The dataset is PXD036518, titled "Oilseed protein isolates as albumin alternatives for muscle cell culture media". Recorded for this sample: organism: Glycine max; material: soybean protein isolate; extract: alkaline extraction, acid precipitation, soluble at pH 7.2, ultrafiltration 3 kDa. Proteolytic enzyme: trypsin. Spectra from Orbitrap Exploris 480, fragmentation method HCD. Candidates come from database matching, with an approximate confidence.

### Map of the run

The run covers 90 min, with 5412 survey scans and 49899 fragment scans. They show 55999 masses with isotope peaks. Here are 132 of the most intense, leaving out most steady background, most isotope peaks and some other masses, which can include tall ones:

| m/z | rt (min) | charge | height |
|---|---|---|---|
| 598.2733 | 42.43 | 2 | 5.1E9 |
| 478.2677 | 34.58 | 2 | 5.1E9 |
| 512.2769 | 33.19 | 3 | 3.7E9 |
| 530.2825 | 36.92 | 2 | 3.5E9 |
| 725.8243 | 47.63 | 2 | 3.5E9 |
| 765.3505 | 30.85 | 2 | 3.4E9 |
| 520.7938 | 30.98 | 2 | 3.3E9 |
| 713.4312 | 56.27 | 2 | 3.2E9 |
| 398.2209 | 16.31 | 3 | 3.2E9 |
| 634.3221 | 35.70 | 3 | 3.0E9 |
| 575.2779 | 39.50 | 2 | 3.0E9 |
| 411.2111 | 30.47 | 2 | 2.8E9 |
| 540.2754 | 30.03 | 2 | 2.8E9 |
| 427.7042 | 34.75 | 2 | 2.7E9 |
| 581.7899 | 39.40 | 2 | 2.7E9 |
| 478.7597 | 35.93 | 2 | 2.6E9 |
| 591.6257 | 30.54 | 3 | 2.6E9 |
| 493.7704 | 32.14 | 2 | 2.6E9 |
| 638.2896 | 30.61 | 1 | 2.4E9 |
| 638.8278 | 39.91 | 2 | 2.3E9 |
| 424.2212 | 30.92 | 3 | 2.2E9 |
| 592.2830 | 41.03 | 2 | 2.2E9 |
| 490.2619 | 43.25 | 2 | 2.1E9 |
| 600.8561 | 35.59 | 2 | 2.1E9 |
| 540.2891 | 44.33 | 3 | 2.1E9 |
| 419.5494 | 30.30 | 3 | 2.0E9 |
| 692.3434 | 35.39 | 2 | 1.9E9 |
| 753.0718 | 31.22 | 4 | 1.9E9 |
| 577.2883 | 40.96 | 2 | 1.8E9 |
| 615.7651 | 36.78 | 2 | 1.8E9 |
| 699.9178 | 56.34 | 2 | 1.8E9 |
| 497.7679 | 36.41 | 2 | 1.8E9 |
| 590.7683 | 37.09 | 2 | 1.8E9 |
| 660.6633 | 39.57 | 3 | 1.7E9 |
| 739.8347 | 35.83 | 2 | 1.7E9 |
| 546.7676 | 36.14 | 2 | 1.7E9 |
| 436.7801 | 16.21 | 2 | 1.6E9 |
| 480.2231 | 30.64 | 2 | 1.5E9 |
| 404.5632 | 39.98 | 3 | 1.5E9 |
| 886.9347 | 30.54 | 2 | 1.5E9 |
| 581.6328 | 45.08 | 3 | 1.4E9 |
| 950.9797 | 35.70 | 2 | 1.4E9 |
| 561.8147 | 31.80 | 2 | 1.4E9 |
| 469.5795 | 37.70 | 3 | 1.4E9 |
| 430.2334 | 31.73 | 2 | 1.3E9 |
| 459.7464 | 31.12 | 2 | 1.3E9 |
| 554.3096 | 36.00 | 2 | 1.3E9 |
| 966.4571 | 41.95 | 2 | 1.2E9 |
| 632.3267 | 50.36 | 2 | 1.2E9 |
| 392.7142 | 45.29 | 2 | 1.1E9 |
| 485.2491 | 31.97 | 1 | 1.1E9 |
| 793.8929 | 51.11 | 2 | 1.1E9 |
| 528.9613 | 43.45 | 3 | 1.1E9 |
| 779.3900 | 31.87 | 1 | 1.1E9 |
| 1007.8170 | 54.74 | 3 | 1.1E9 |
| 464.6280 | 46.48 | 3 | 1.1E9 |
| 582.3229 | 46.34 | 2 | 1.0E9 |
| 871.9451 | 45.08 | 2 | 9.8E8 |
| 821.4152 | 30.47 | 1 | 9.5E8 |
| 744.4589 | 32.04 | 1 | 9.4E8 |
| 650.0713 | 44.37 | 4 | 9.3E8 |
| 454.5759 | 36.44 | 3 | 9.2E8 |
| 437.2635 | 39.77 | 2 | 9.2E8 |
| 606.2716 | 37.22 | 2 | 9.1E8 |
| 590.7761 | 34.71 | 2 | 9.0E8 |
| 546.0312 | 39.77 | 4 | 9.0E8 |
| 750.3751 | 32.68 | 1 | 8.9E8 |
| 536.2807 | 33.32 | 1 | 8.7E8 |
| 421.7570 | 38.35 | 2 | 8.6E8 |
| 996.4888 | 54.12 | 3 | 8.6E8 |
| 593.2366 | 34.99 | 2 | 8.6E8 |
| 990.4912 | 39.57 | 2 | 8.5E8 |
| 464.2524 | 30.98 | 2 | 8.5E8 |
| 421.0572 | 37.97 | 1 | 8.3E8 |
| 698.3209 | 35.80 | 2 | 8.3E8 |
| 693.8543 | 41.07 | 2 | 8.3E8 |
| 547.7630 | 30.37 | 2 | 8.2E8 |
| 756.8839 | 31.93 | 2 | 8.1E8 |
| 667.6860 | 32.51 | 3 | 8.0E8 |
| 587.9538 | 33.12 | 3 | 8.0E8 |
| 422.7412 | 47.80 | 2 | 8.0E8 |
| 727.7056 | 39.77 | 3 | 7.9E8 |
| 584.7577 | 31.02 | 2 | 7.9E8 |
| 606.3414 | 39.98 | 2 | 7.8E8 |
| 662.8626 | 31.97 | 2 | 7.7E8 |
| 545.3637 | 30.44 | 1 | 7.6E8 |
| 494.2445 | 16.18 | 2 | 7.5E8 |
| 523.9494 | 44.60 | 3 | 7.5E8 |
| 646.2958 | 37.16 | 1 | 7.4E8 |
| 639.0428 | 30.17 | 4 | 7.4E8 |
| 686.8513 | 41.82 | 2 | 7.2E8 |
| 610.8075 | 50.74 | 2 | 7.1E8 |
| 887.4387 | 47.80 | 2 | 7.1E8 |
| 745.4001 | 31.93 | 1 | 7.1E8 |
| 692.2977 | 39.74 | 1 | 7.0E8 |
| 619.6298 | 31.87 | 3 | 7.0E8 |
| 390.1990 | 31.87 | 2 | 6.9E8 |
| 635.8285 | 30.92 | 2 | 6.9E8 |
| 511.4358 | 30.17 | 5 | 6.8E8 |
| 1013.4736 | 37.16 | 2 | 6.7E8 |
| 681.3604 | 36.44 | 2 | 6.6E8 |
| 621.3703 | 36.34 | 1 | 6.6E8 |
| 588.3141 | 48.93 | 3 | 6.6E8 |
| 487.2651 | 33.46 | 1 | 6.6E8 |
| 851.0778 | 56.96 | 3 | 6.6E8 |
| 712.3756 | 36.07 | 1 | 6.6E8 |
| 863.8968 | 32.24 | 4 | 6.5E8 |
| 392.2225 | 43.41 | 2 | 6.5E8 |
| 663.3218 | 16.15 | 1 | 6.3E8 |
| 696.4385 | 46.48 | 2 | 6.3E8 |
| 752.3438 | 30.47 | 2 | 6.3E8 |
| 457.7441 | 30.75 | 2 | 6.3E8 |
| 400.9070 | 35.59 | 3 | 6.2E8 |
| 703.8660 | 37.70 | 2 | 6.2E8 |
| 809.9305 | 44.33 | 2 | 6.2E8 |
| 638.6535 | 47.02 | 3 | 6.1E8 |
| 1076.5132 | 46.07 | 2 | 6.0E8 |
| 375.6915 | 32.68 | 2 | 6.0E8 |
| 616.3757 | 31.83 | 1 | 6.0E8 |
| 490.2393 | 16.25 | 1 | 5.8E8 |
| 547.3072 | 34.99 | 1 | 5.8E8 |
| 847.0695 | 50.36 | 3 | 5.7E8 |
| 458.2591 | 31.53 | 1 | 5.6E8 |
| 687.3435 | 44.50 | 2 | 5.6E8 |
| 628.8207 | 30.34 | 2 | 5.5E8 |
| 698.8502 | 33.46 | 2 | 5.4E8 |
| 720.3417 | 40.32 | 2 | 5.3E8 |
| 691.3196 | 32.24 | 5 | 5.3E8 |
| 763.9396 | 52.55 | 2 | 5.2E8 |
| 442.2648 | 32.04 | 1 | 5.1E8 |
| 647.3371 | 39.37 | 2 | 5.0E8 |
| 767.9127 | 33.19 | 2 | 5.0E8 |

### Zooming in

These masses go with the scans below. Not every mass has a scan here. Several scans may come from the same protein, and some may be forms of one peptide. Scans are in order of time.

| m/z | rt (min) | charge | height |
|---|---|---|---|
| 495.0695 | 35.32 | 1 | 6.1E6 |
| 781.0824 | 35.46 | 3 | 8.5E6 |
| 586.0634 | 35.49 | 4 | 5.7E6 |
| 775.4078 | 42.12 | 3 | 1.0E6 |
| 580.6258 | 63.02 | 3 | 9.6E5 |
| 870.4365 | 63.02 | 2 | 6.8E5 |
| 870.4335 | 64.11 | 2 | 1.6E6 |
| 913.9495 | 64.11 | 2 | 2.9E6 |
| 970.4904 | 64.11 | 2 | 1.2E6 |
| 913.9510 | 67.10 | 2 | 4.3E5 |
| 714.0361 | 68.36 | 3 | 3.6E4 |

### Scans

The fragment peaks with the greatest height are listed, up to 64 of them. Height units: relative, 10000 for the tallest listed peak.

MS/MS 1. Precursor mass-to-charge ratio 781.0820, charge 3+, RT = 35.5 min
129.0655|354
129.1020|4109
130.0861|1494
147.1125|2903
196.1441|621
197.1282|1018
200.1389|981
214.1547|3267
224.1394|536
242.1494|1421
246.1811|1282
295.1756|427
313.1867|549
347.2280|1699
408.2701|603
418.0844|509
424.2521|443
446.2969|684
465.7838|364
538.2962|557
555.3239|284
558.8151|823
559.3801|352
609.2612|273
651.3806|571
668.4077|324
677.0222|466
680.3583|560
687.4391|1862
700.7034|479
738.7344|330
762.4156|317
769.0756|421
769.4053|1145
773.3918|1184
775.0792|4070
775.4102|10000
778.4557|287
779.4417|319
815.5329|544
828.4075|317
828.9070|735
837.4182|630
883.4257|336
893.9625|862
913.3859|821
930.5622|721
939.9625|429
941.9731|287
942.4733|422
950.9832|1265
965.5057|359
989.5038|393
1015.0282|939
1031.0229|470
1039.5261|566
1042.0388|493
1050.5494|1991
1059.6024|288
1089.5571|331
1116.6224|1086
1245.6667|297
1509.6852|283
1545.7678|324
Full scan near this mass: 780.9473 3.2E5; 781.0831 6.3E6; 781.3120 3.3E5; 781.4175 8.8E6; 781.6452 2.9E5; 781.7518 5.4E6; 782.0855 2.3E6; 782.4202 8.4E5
What each peak is: 147.1125 is y1 +K | 246.1811 is y2 +V | 347.2280 is y3 +T | 446.2969 is y4 +V | 559.3801 is y5 +I | 687.4391 is y7 +GA | 815.5329 is y8 +K | 408.2701 is y8(2+) | 930.5622 is y9 +D | 465.7838 is y9(2+) | 1059.6024 is y10 +E | 1116.6224 is y11 +G | 558.8151 is y11(2+) | 1245.6667 is y12 +E | 680.3583 is y13(2+) +N | 1545.7678 is y15 +GE | 773.3918 is y15(2+) | 837.4182 is y16(2+) +Q | 893.9625 is y17(2+) +L | 950.9832 is y18(2+) +N | 1015.0282 is y19(2+) +K | 677.0222 is y19(3+) | 1050.5494 is y20(2+) +A | 700.7034 is y20(3+) | 242.1494 is b2 +QI | 313.1867 is b3 +A | 555.3239 is b5 +KN | 668.4077 is b6 +L | 129.1020 is y1-H2O | 130.0861 is y1-NH3 | 828.4075 is y16-H2O(2+) | 828.9070 is y16-NH3(2+) | 941.9731 is y18-H2O(2+) | 942.4733 is y18-NH3(2+) | 1042.0388 is y20-NH3(2+) | 224.1394 is b2-H2O | 295.1756 is b3-H2O | 424.2521 is b4-NH3 | 538.2962 is b5-NH3 | 651.3806 is b6-NH3 | 778.4557 is b7-H2O | 779.4417 is b7-NH3 | 965.5057 is b9-NH3 | 1509.6852 is b14-NH3 | 883.4257 is b17-NH3(2+) | 939.9625 is b18-NH3(2+) | 989.5038 is b19-NH3(2+) | 1039.5261 is b20-H2O(2+) | 1089.5571 is b21-NH3(2+) | 214.1547 is a2 | 775.0792 is parent-H2O(3+) | 775.4102 is parent-NH3(3+) | 129.0655 is int GA | 200.1389 is int AK
ID: QIAKNLQGENEGEDKGAIVTVK 99%

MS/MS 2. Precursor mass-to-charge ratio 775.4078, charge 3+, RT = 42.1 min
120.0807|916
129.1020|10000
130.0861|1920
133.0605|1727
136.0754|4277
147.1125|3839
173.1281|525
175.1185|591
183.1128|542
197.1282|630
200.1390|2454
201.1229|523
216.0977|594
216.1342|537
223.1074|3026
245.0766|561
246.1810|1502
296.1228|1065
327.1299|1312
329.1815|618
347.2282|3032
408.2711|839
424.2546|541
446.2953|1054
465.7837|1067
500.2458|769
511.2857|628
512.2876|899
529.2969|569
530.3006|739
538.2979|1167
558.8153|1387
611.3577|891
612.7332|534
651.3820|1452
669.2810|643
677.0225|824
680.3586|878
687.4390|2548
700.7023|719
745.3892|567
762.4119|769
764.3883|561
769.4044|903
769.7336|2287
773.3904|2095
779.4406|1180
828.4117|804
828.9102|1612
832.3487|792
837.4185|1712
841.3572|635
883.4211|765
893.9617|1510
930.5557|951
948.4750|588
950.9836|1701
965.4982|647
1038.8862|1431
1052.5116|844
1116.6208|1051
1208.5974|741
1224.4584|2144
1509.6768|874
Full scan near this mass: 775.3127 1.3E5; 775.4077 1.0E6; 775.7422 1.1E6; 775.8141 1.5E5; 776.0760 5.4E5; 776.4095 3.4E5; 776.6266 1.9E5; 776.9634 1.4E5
Against scan 1, this peptide measures about 17.02 Da lighter. The peaks in common include scan 1's y11(2+), y13(2+), y15(2+), y16(2+), y17(2+), y18(2+), y19(3+) and y20(3+). Shifted by that mass: that scan's b5 to 538.2979, b6 to 651.3820.
What each peak is: 147.1125 is y1 +K | 246.1810 is y2 +V | 347.2282 is y3 +T | 446.2953 is y4 +V | 687.4390 is y7 +GAI | 408.2711 is y8(2+) +K | 930.5557 is y9 +D | 465.7837 is y9(2+) | 530.3006 is y10(2+) +E | 1116.6208 is y11 +G | 558.8153 is y11(2+) | 680.3586 is y13(2+) +NE | 773.3904 is y15(2+) +GE | 837.4185 is y16(2+) +Q | 893.9617 is y17(2+) +L | 950.9836 is y18(2+) +N | 677.0225 is y19(3+) +K | 700.7023 is y20(3+) +A | 424.2546 is b4 | 538.2979 is b5 +N | 651.3820 is b6 +L | 779.4406 is b7 +Q | 965.4982 is b9 +GE | 1208.5974 is b11 +NE | 1509.6768 is b14 +GED | 883.4211 is b17(2+) +KGA | 129.1020 is y1-H2O | 130.0861 is y1-NH3 | 764.3883 is y15-H2O(2+) | 828.4117 is y16-H2O(2+) | 828.9102 is y16-NH3(2+) | 762.4119 is b7-NH3 | 948.4750 is b9-NH3 | 197.1282 is a2 | 769.4044 is parent-H2O(3+) | 769.7336 is parent-NH3(3+) | 173.1281 is int VT-CO | 183.1128 is int VT-H2O | 200.1390 is int AK | 201.1229 is int VT | 245.0766 is int ED
ID: [Gln->pyro-Glu]-QIAKNLQGENEGEDKGAIVTVK 99%

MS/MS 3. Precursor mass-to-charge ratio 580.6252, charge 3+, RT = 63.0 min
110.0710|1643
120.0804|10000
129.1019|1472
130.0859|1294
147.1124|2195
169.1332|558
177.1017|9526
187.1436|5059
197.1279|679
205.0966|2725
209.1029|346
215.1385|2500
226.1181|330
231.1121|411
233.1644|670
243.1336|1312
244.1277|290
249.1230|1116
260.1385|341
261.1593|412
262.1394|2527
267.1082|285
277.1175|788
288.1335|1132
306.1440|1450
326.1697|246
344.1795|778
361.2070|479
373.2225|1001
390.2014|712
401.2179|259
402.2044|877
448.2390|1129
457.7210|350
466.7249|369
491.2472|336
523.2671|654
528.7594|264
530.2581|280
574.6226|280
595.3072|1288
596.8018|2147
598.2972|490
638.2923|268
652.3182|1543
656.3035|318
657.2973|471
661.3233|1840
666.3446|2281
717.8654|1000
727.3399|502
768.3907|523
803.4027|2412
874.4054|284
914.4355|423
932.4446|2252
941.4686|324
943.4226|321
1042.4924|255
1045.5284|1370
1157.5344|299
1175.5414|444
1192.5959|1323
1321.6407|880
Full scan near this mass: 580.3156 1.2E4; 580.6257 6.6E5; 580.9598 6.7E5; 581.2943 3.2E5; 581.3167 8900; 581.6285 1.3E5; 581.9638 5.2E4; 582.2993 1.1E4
What each peak is: 147.1124 is y1 +K | 262.1394 is y2 +D | 361.2070 is y3 +V | 448.2390 is y4 +S | 595.3072 is y5 +F | 666.3446 is y6 +A | 803.4027 is y7 +H | 402.2044 is y7(2+) | 932.4446 is y8 +E | 466.7249 is y8(2+) | 1045.5284 is y9 +L | 523.2671 is y9(2+) | 1192.5959 is y10 +F | 596.8018 is y10(2+) | 1321.6407 is y11 +E | 661.3233 is y11(2+) | 717.8654 is y12(2+) +L | 768.3907 is y13(2+) +T | 205.0966 is b2 +GF | 306.1440 is b3 +T | 129.1019 is y1-H2O | 130.0859 is y1-NH3 | 244.1277 is y2-H2O | 344.1795 is y3-NH3 | 914.4355 is y8-H2O | 457.7210 is y8-H2O(2+) | 652.3182 is y11-H2O(2+) | 288.1335 is b3-H2O | 401.2179 is b4-H2O | 530.2581 is b5-H2O | 528.7594 is b9-H2O(2+) | 177.1017 is a2 | 574.6226 is parent-H2O(3+) | 187.1436 is int TL-CO | 197.1279 is int TL-H2O | 209.1029 is int HA | 215.1385 is int TL | 231.1121 is int FT-H2O | 233.1644 is int FL-CO | 243.1336 is int LE | 249.1230 is int FT | 261.1593 is int FL | 267.1082 is int EH | 277.1175 is int EF | 390.2014 is int LEF | 491.2472 is int FTLE | 110.0710 is H immonium | 120.0804 is F immonium
ID: GFTLEFLEHAFSVDK 99%

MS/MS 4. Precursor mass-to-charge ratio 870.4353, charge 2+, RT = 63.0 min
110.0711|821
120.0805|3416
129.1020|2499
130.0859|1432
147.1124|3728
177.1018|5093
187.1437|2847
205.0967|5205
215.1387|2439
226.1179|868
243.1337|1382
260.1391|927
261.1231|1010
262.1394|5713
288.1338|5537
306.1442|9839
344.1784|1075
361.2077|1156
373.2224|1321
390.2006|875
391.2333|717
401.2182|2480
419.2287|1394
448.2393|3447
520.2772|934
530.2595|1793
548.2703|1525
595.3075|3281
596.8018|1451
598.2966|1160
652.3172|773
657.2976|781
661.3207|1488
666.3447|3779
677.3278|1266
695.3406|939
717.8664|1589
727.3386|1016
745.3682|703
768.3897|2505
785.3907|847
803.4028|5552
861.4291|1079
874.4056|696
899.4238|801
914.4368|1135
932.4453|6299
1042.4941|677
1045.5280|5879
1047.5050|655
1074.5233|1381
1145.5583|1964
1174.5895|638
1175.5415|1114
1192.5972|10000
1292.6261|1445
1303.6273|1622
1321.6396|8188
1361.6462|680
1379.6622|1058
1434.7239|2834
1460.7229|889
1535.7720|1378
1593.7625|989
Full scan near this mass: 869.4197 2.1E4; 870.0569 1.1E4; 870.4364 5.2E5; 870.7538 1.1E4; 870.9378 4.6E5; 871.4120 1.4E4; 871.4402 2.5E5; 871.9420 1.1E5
Same neutral mass as scan 3, in a different charge state and at about the same time. The peaks in common include scan 3's y8, y9, y10, y10(2+), y11, y11(2+), y12(2+) and y13(2+).
What each peak is: 147.1124 is y1 +K | 262.1394 is y2 +D | 361.2077 is y3 +V | 448.2393 is y4 +S | 595.3075 is y5 +F | 666.3447 is y6 +A | 803.4028 is y7 +H | 932.4453 is y8 +E | 1045.5280 is y9 +L | 1192.5972 is y10 +F | 596.8018 is y10(2+) | 1321.6396 is y11 +E | 661.3207 is y11(2+) | 1434.7239 is y12 +L | 717.8664 is y12(2+) | 1535.7720 is y13 +T | 768.3897 is y13(2+) | 205.0967 is b2 +GF | 306.1442 is b3 +T | 419.2287 is b4 +L | 548.2703 is b5 +E | 695.3406 is b6 +F | 1074.5233 is b9 +LEH | 1145.5583 is b10 +A | 1292.6261 is b11 +F | 1379.6622 is b12 +S | 1593.7625 is b14 +VD | 129.1020 is y1-H2O | 130.0859 is y1-NH3 | 344.1784 is y3-NH3 | 785.3907 is y7-H2O | 914.4368 is y8-H2O | 1174.5895 is y10-H2O | 1303.6273 is y11-H2O | 652.3172 is y11-H2O(2+) | 288.1338 is b3-H2O | 401.2182 is b4-H2O | 530.2595 is b5-H2O | 677.3278 is b6-H2O | 1361.6462 is b12-H2O | 1460.7229 is b13-H2O | 177.1018 is a2 | 391.2333 is a4 | 520.2772 is a5 | 861.4291 is parent-H2O(2+) | 187.1437 is int TL-CO | 215.1387 is int TL | 243.1337 is int LE | 390.2006 is int LEF | 110.0711 is H immonium | 120.0805 is F immonium
ID: GFTLEFLEHAFSVDK 99%

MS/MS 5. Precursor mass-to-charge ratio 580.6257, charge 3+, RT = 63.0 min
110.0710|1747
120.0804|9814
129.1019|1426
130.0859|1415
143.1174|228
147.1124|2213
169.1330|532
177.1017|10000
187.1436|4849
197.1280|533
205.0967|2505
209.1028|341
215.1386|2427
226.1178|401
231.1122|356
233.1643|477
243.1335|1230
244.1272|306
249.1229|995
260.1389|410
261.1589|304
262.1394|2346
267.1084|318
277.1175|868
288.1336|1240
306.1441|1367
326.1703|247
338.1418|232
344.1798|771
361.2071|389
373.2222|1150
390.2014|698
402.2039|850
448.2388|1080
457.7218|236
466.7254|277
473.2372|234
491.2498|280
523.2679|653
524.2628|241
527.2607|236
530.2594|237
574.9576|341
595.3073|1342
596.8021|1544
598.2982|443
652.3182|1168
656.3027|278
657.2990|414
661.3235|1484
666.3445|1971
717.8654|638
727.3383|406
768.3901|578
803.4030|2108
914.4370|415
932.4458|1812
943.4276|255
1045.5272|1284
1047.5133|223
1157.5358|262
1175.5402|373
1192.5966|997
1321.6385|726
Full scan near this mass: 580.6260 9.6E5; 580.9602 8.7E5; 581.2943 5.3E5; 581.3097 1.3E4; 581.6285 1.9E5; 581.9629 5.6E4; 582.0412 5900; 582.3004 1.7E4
Same neutral mass as scan 4, in a different charge state and at about the same time. The peaks in common include scan 4's y8, y9, y10, y10(2+), y11, y11(2+), y12(2+) and y13(2+).
What each peak is: 147.1124 is y1 +K | 262.1394 is y2 +D | 361.2071 is y3 +V | 448.2388 is y4 +S | 595.3073 is y5 +F | 666.3445 is y6 +A | 803.4030 is y7 +H | 402.2039 is y7(2+) | 932.4458 is y8 +E | 466.7254 is y8(2+) | 1045.5272 is y9 +L | 523.2679 is y9(2+) | 1192.5966 is y10 +F | 596.8021 is y10(2+) | 1321.6385 is y11 +E | 661.3235 is y11(2+) | 717.8654 is y12(2+) +L | 768.3901 is y13(2+) +T | 205.0967 is b2 +GF | 306.1441 is b3 +T | 129.1019 is y1-H2O | 130.0859 is y1-NH3 | 244.1272 is y2-H2O | 344.1798 is y3-NH3 | 914.4370 is y8-H2O | 457.7218 is y8-H2O(2+) | 652.3182 is y11-H2O(2+) | 288.1336 is b3-H2O | 530.2594 is b5-H2O | 177.1017 is a2 | 187.1436 is int TL-CO | 197.1280 is int TL-H2O | 209.1028 is int HA | 215.1386 is int TL | 231.1122 is int FT-H2O | 233.1643 is int FL-CO | 243.1335 is int LE | 249.1229 is int FT | 261.1589 is int FL | 267.1084 is int EH | 277.1175 is int EF | 390.2014 is int LEF | 491.2498 is int FTLE | 527.2607 is int FLEH | 110.0710 is H immonium | 120.0804 is F immonium
ID: GFTLEFLEHAFSVDK 99%

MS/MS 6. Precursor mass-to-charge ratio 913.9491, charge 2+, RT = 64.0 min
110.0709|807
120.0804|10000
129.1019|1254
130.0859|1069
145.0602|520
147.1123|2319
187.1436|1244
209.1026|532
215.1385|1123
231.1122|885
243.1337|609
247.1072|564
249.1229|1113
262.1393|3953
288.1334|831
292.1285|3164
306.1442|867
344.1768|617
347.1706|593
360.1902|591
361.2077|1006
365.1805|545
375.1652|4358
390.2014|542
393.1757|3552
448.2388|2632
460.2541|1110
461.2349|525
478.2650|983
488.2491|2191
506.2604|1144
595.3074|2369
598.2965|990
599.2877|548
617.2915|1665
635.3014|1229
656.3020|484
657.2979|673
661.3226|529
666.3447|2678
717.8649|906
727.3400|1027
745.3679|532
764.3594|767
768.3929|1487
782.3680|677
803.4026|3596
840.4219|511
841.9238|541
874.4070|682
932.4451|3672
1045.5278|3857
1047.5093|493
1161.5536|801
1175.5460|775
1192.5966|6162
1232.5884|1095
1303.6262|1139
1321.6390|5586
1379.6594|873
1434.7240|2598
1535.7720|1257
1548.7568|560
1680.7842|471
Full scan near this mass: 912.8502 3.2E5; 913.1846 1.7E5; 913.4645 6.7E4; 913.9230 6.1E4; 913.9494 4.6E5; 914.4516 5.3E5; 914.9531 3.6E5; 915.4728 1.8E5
Compared with scan 4, this peptide measures about 87.03 Da heavier. Shared peaks include scan 4's y9, y10, y11, y11(2+), y12, y12(2+), y13 and y13(2+). Shifted by that mass: scan 4's b2 to 292.1285 (b3 here), b3 to 393.1757 (b4 here), b4 to 506.2604 (b5 here), b5 to 635.3014 (b6 here), b6 to 782.3680 (b7 here).
What each peak is: 147.1123 is y1 +K | 262.1393 is y2 +D | 361.2077 is y3 +V | 448.2388 is y4 +S | 595.3074 is y5 +F | 666.3447 is y6 +A | 803.4026 is y7 +H | 932.4451 is y8 +E | 1045.5278 is y9 +L | 1192.5966 is y10 +F | 1321.6390 is y11 +E | 661.3226 is y11(2+) | 1434.7240 is y12 +L | 717.8649 is y12(2+) | 1535.7720 is y13 +T | 768.3929 is y13(2+) | 841.9238 is y14(2+) +F | 145.0602 is b2 +SG | 292.1285 is b3 +F | 393.1757 is b4 +T | 506.2604 is b5 +L | 635.3014 is b6 +E | 782.3680 is b7 +F | 1161.5536 is b10 +LEH | 1232.5884 is b11 +A | 1379.6594 is b12 +F | 1680.7842 is b15 +SVD | 129.1019 is y1-H2O | 130.0859 is y1-NH3 | 344.1768 is y3-NH3 | 1303.6262 is y11-H2O | 375.1652 is b4-H2O | 488.2491 is b5-H2O | 617.2915 is b6-H2O | 764.3594 is b7-H2O | 365.1805 is a4 | 478.2650 is a5 | 187.1436 is int TL-CO | 209.1026 is int HA | 215.1385 is int TL | 231.1122 is int FT-H2O | 243.1337 is int LE | 249.1229 is int FT | 288.1334 is int GFT-H2O | 306.1442 is int GFT | 390.2014 is int LEF | 110.0709 is H immonium | 120.0804 is F immonium
ID: SGFTLEFLEHAFSVDK 99%

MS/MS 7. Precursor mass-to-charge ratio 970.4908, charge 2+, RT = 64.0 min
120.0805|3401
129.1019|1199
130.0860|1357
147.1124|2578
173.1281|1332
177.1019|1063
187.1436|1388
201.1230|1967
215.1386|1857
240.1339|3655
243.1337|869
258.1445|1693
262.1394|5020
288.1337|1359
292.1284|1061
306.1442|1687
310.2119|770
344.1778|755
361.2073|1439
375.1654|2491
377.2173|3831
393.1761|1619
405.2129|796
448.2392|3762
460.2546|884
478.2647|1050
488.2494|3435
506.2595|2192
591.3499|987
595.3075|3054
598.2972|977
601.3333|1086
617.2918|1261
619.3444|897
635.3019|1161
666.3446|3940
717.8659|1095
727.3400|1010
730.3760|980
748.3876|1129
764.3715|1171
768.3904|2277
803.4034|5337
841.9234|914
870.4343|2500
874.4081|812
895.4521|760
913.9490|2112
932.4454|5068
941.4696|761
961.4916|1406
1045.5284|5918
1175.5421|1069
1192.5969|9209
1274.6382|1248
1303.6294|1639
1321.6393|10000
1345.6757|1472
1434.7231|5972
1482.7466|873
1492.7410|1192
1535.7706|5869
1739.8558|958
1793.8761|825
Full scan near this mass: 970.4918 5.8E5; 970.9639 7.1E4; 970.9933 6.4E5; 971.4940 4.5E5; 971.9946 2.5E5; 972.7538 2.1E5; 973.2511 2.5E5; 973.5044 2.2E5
Against scan 6, this peptide measures about 113.08 Da heavier. The two peak together, so the shorter may have broken off the longer in the ion source. The peaks in common include scan 6's y9, y10, y11, y12, y12(2+), y13, y13(2+) and y14(2+). Moved by the same mass: scan 6's b2 to 258.1445 (b3 here), b3 to 405.2129 (b4 here), b4 to 506.2595 (b5 here), b5 to 619.3444 (b6 here), b6 to 748.3876 (b7 here).
What each peak is: 147.1124 is y1 +K | 262.1394 is y2 +D | 361.2073 is y3 +V | 448.2392 is y4 +S | 595.3075 is y5 +F | 666.3446 is y6 +A | 803.4034 is y7 +H | 932.4454 is y8 +E | 1045.5284 is y9 +L | 1192.5969 is y10 +F | 1321.6393 is y11 +E | 1434.7231 is y12 +L | 717.8659 is y12(2+) | 1535.7706 is y13 +T | 768.3904 is y13(2+) | 841.9234 is y14(2+) +F | 1739.8558 is y15 +G | 870.4343 is y15(2+) | 913.9490 is y16(2+) +S | 201.1230 is b2 +LS | 258.1445 is b3 +G | 405.2129 is b4 +F | 506.2595 is b5 +T | 619.3444 is b6 +L | 748.3876 is b7 +E | 895.4521 is b8 +F | 1274.6382 is b11 +LEH | 1345.6757 is b12 +A | 1492.7410 is b13 +F | 1793.8761 is b16 +SVD | 129.1019 is y1-H2O | 130.0860 is y1-NH3 | 344.1778 is y3-NH3 | 1303.6294 is y11-H2O | 240.1339 is b3-H2O | 488.2494 is b5-H2O | 601.3333 is b6-H2O | 730.3760 is b7-H2O | 173.1281 is a2 | 377.2173 is a4 | 478.2647 is a5 | 591.3499 is a6 | 961.4916 is parent-H2O(2+) | 187.1436 is int TL-CO | 215.1386 is int TL | 243.1337 is int LE | 288.1337 is int GFT-H2O | 292.1284 is int SGF | 306.1442 is int GFT | 393.1761 is int SGFT | 120.0805 is F immonium
ID: LSGFTLEFLEHAFSVDK 99%

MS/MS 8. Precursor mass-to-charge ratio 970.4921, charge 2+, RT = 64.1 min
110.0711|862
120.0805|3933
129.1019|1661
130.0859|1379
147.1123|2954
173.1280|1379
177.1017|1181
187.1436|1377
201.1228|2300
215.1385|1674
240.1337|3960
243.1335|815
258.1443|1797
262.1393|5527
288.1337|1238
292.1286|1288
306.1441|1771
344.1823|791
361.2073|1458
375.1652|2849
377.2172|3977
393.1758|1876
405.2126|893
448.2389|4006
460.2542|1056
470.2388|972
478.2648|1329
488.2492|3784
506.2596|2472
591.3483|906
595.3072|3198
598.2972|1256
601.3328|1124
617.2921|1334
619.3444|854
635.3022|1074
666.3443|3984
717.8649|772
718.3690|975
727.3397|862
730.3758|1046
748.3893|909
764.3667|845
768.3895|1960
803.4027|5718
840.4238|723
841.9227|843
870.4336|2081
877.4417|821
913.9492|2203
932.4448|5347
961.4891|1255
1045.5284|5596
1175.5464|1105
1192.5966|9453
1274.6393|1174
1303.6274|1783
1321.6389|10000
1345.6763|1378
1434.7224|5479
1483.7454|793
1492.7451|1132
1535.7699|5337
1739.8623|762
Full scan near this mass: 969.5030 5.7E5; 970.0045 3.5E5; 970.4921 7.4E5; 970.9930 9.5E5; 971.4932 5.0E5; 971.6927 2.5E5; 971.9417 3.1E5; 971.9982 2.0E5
Same precursor as scan 7 and at about the same time. Shared peaks include scan 7's y12, y12(2+), y13, y13(2+), y14(2+), y15, y15(2+) and y16(2+).
What each peak is: 147.1123 is y1 +K | 262.1393 is y2 +D | 361.2073 is y3 +V | 448.2389 is y4 +S | 595.3072 is y5 +F | 666.3443 is y6 +A | 803.4027 is y7 +H | 932.4448 is y8 +E | 1045.5284 is y9 +L | 1192.5966 is y10 +F | 1321.6389 is y11 +E | 1434.7224 is y12 +L | 717.8649 is y12(2+) | 1535.7699 is y13 +T | 768.3895 is y13(2+) | 841.9227 is y14(2+) +F | 1739.8623 is y15 +G | 870.4336 is y15(2+) | 913.9492 is y16(2+) +S | 201.1228 is b2 +LS | 258.1443 is b3 +G | 405.2126 is b4 +F | 506.2596 is b5 +T | 619.3444 is b6 +L | 748.3893 is b7 +E | 1274.6393 is b11 | 1345.6763 is b12 +A | 1492.7451 is b13 +F | 129.1019 is y1-H2O | 130.0859 is y1-NH3 | 344.1823 is y3-NH3 | 1303.6274 is y11-H2O | 240.1337 is b3-H2O | 488.2492 is b5-H2O | 601.3328 is b6-H2O | 730.3758 is b7-H2O | 877.4417 is b8-H2O | 173.1280 is a2 | 377.2172 is a4 | 478.2648 is a5 | 591.3483 is a6 | 961.4891 is parent-H2O(2+) | 187.1436 is int TL-CO | 215.1385 is int TL | 243.1335 is int LE | 288.1337 is int GFT-H2O | 292.1286 is int SGF | 306.1441 is int GFT | 393.1758 is int SGFT | 110.0711 is H immonium | 120.0805 is F immonium | 718.3690 is y12(2+) 13C
ID: LSGFTLEFLEHAFSVDK 99%

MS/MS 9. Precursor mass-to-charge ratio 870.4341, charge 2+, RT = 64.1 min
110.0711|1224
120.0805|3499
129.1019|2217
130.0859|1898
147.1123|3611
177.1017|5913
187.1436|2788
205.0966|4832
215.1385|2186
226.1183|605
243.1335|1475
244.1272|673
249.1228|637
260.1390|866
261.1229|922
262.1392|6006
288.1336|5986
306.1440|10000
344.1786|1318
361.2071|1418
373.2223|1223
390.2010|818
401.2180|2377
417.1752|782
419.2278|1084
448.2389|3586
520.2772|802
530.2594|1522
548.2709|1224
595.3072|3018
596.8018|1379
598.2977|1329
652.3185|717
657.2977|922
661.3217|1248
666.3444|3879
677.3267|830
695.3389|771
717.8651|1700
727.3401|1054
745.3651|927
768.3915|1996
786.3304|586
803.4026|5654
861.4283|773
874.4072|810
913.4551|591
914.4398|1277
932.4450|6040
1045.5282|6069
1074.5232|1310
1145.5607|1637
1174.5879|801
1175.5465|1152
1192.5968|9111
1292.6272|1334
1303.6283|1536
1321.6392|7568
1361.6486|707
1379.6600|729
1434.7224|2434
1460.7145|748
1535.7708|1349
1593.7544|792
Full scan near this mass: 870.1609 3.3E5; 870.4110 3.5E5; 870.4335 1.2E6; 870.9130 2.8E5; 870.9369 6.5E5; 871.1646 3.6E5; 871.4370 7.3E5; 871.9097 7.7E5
The same neutral mass as scan 3, in a different charge state. Recurring here: that scan's y8, y9, y10, y10(2+), y11, y11(2+), y12(2+) and y13(2+).
What each peak is: 147.1123 is y1 +K | 262.1392 is y2 +D | 361.2071 is y3 +V | 448.2389 is y4 +S | 595.3072 is y5 +F | 666.3444 is y6 +A | 803.4026 is y7 +H | 932.4450 is y8 +E | 1045.5282 is y9 +L | 1192.5968 is y10 +F | 596.8018 is y10(2+) | 1321.6392 is y11 +E | 661.3217 is y11(2+) | 1434.7224 is y12 +L | 717.8651 is y12(2+) | 1535.7708 is y13 +T | 768.3915 is y13(2+) | 205.0966 is b2 +GF | 306.1440 is b3 +T | 419.2278 is b4 +L | 548.2709 is b5 +E | 695.3389 is b6 +F | 1074.5232 is b9 +LEH | 1145.5607 is b10 +A | 1292.6272 is b11 +F | 1379.6600 is b12 +S | 1593.7544 is b14 +VD | 129.1019 is y1-H2O | 130.0859 is y1-NH3 | 244.1272 is y2-H2O | 344.1786 is y3-NH3 | 914.4398 is y8-H2O | 1174.5879 is y10-H2O | 1303.6283 is y11-H2O | 652.3185 is y11-H2O(2+) | 288.1336 is b3-H2O | 401.2180 is b4-H2O | 530.2594 is b5-H2O | 677.3267 is b6-H2O | 1361.6486 is b12-H2O | 1460.7145 is b13-H2O | 177.1017 is a2 | 520.2772 is a5 | 861.4283 is parent-H2O(2+) | 187.1436 is int TL-CO | 215.1385 is int TL | 243.1335 is int LE | 249.1228 is int FT | 390.2010 is int LEF | 110.0711 is H immonium | 120.0805 is F immonium
ID: GFTLEFLEHAFSVDK 99%

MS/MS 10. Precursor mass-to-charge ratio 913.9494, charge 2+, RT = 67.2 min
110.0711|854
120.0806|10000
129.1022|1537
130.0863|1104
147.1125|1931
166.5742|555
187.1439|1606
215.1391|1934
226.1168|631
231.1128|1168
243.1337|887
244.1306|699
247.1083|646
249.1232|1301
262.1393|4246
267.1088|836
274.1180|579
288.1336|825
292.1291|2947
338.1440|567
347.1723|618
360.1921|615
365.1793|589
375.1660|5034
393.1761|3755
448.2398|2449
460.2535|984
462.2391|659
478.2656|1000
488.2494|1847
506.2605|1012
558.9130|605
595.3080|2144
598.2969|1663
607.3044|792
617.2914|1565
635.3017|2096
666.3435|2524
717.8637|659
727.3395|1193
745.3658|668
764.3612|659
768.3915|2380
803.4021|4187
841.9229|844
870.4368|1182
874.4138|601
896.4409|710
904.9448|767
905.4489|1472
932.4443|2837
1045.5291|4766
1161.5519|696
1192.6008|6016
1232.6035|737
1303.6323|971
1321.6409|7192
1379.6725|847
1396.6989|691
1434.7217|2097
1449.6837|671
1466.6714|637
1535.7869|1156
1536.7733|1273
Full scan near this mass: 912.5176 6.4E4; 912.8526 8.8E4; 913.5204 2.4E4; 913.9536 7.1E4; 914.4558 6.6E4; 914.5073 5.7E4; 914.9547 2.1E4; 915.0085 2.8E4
The same precursor as scan 6, but 3 min later. Recurring here: that scan's y8, y9, y10, y11, y12, y12(2+), y13(2+) and y14(2+).
What each peak is: 147.1125 is y1 +K | 262.1393 is y2 +D | 448.2398 is y4 +SV | 595.3080 is y5 +F | 666.3435 is y6 +A | 803.4021 is y7 +H | 932.4443 is y8 +E | 1045.5291 is y9 +L | 1192.6008 is y10 +F | 1321.6409 is y11 +E | 1434.7217 is y12 +L | 717.8637 is y12(2+) | 768.3915 is y13(2+) +T | 841.9229 is y14(2+) +F | 870.4368 is y15(2+) +G | 292.1291 is b3 +SGF | 393.1761 is b4 +T | 506.2605 is b5 +L | 635.3017 is b6 +E | 1161.5519 is b10 | 1232.6035 is b11 +A | 1379.6725 is b12 +F | 129.1022 is y1-H2O | 130.0863 is y1-NH3 | 244.1306 is y2-H2O | 1303.6323 is y11-H2O | 274.1180 is b3-H2O | 375.1660 is b4-H2O | 488.2494 is b5-H2O | 617.2914 is b6-H2O | 764.3612 is b7-H2O | 365.1793 is a4 | 478.2656 is a5 | 607.3044 is a6 | 904.9448 is parent-H2O(2+) | 187.1439 is int TL-CO | 215.1391 is int TL | 231.1128 is int FT-H2O | 243.1337 is int LE | 249.1232 is int FT | 267.1088 is int EH | 338.1440 is int EHA | 110.0711 is H immonium | 120.0806 is F immonium | 905.4489 is parent-H2O(2+) 13C
ID: SGFTLEFLEHAFSVDK 99%

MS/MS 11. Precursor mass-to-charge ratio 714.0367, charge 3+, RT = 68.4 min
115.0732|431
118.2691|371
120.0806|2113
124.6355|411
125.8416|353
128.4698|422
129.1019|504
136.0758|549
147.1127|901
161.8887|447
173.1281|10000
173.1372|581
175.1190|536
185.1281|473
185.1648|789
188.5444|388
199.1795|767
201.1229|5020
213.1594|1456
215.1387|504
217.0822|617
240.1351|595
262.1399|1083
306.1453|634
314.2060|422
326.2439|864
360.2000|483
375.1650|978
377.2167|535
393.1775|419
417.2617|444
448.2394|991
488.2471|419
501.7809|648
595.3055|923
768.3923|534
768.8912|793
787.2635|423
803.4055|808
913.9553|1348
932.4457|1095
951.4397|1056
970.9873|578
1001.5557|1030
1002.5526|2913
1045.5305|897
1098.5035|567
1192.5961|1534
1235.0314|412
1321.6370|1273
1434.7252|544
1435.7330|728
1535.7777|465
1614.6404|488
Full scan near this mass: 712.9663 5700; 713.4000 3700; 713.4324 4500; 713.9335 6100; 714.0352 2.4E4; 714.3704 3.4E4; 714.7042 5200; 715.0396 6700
Compared with scan 8, the neutral mass is about 200.12 Da heavier. Shared peaks include that scan's y8, y9, y10, y11, y12, y13, y13(2+) and y16(2+).
What each peak is: 147.1127 is y1 +K | 262.1399 is y2 +D | 448.2394 is y4 +SV | 595.3055 is y5 +F | 803.4055 is y7 +HA | 932.4457 is y8 +E | 1045.5305 is y9 +L | 1192.5961 is y10 +F | 1321.6370 is y11 +E | 1434.7252 is y12 +L | 1535.7777 is y13 +T | 768.3923 is y13(2+) | 913.9553 is y16(2+) +SGF | 201.1229 is b2 +SI | 314.2060 is b3 +L | 129.1019 is y1-H2O | 173.1281 is a2 | 215.1387 is int TL | 306.1453 is int GFT | 393.1775 is int SGFT | 120.0806 is F immonium | 768.8912 is y13(2+) 13C | 1435.7330 is y12 13C
ID: SILSGFTLEFLEHAFSVDK 99%

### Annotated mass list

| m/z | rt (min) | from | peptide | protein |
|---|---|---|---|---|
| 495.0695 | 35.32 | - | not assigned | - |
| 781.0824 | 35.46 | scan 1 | QIAKNLQGENEGEDKGAIVTVK | GY1 |
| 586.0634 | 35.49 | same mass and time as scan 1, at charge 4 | QIAKNLQGENEGEDKGAIVTVK | GY1 |
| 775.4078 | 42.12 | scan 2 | [Gln->pyro-Glu]-QIAKNLQGENEGEDKGAIVTVK | GY1 |
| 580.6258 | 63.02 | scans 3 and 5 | GFTLEFLEHAFSVDK | GY1 |
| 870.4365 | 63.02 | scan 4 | GFTLEFLEHAFSVDK | GY1 |
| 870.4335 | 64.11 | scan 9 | GFTLEFLEHAFSVDK | GY1 |
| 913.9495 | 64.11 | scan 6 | SGFTLEFLEHAFSVDK | GY1 |
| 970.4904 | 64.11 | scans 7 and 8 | LSGFTLEFLEHAFSVDK | GY1 |
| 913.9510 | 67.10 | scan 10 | SGFTLEFLEHAFSVDK | GY1 |
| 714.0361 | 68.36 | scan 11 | SILSGFTLEFLEHAFSVDK | GY1 |

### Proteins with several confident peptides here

- Scans 1, 2, 3, 4, 5, 6, 7, 8, 9, 10 and 11: 5 peptides of Glycinin G1 (GY1, P04776). These scans cover residues 219-259 of its 495 residues.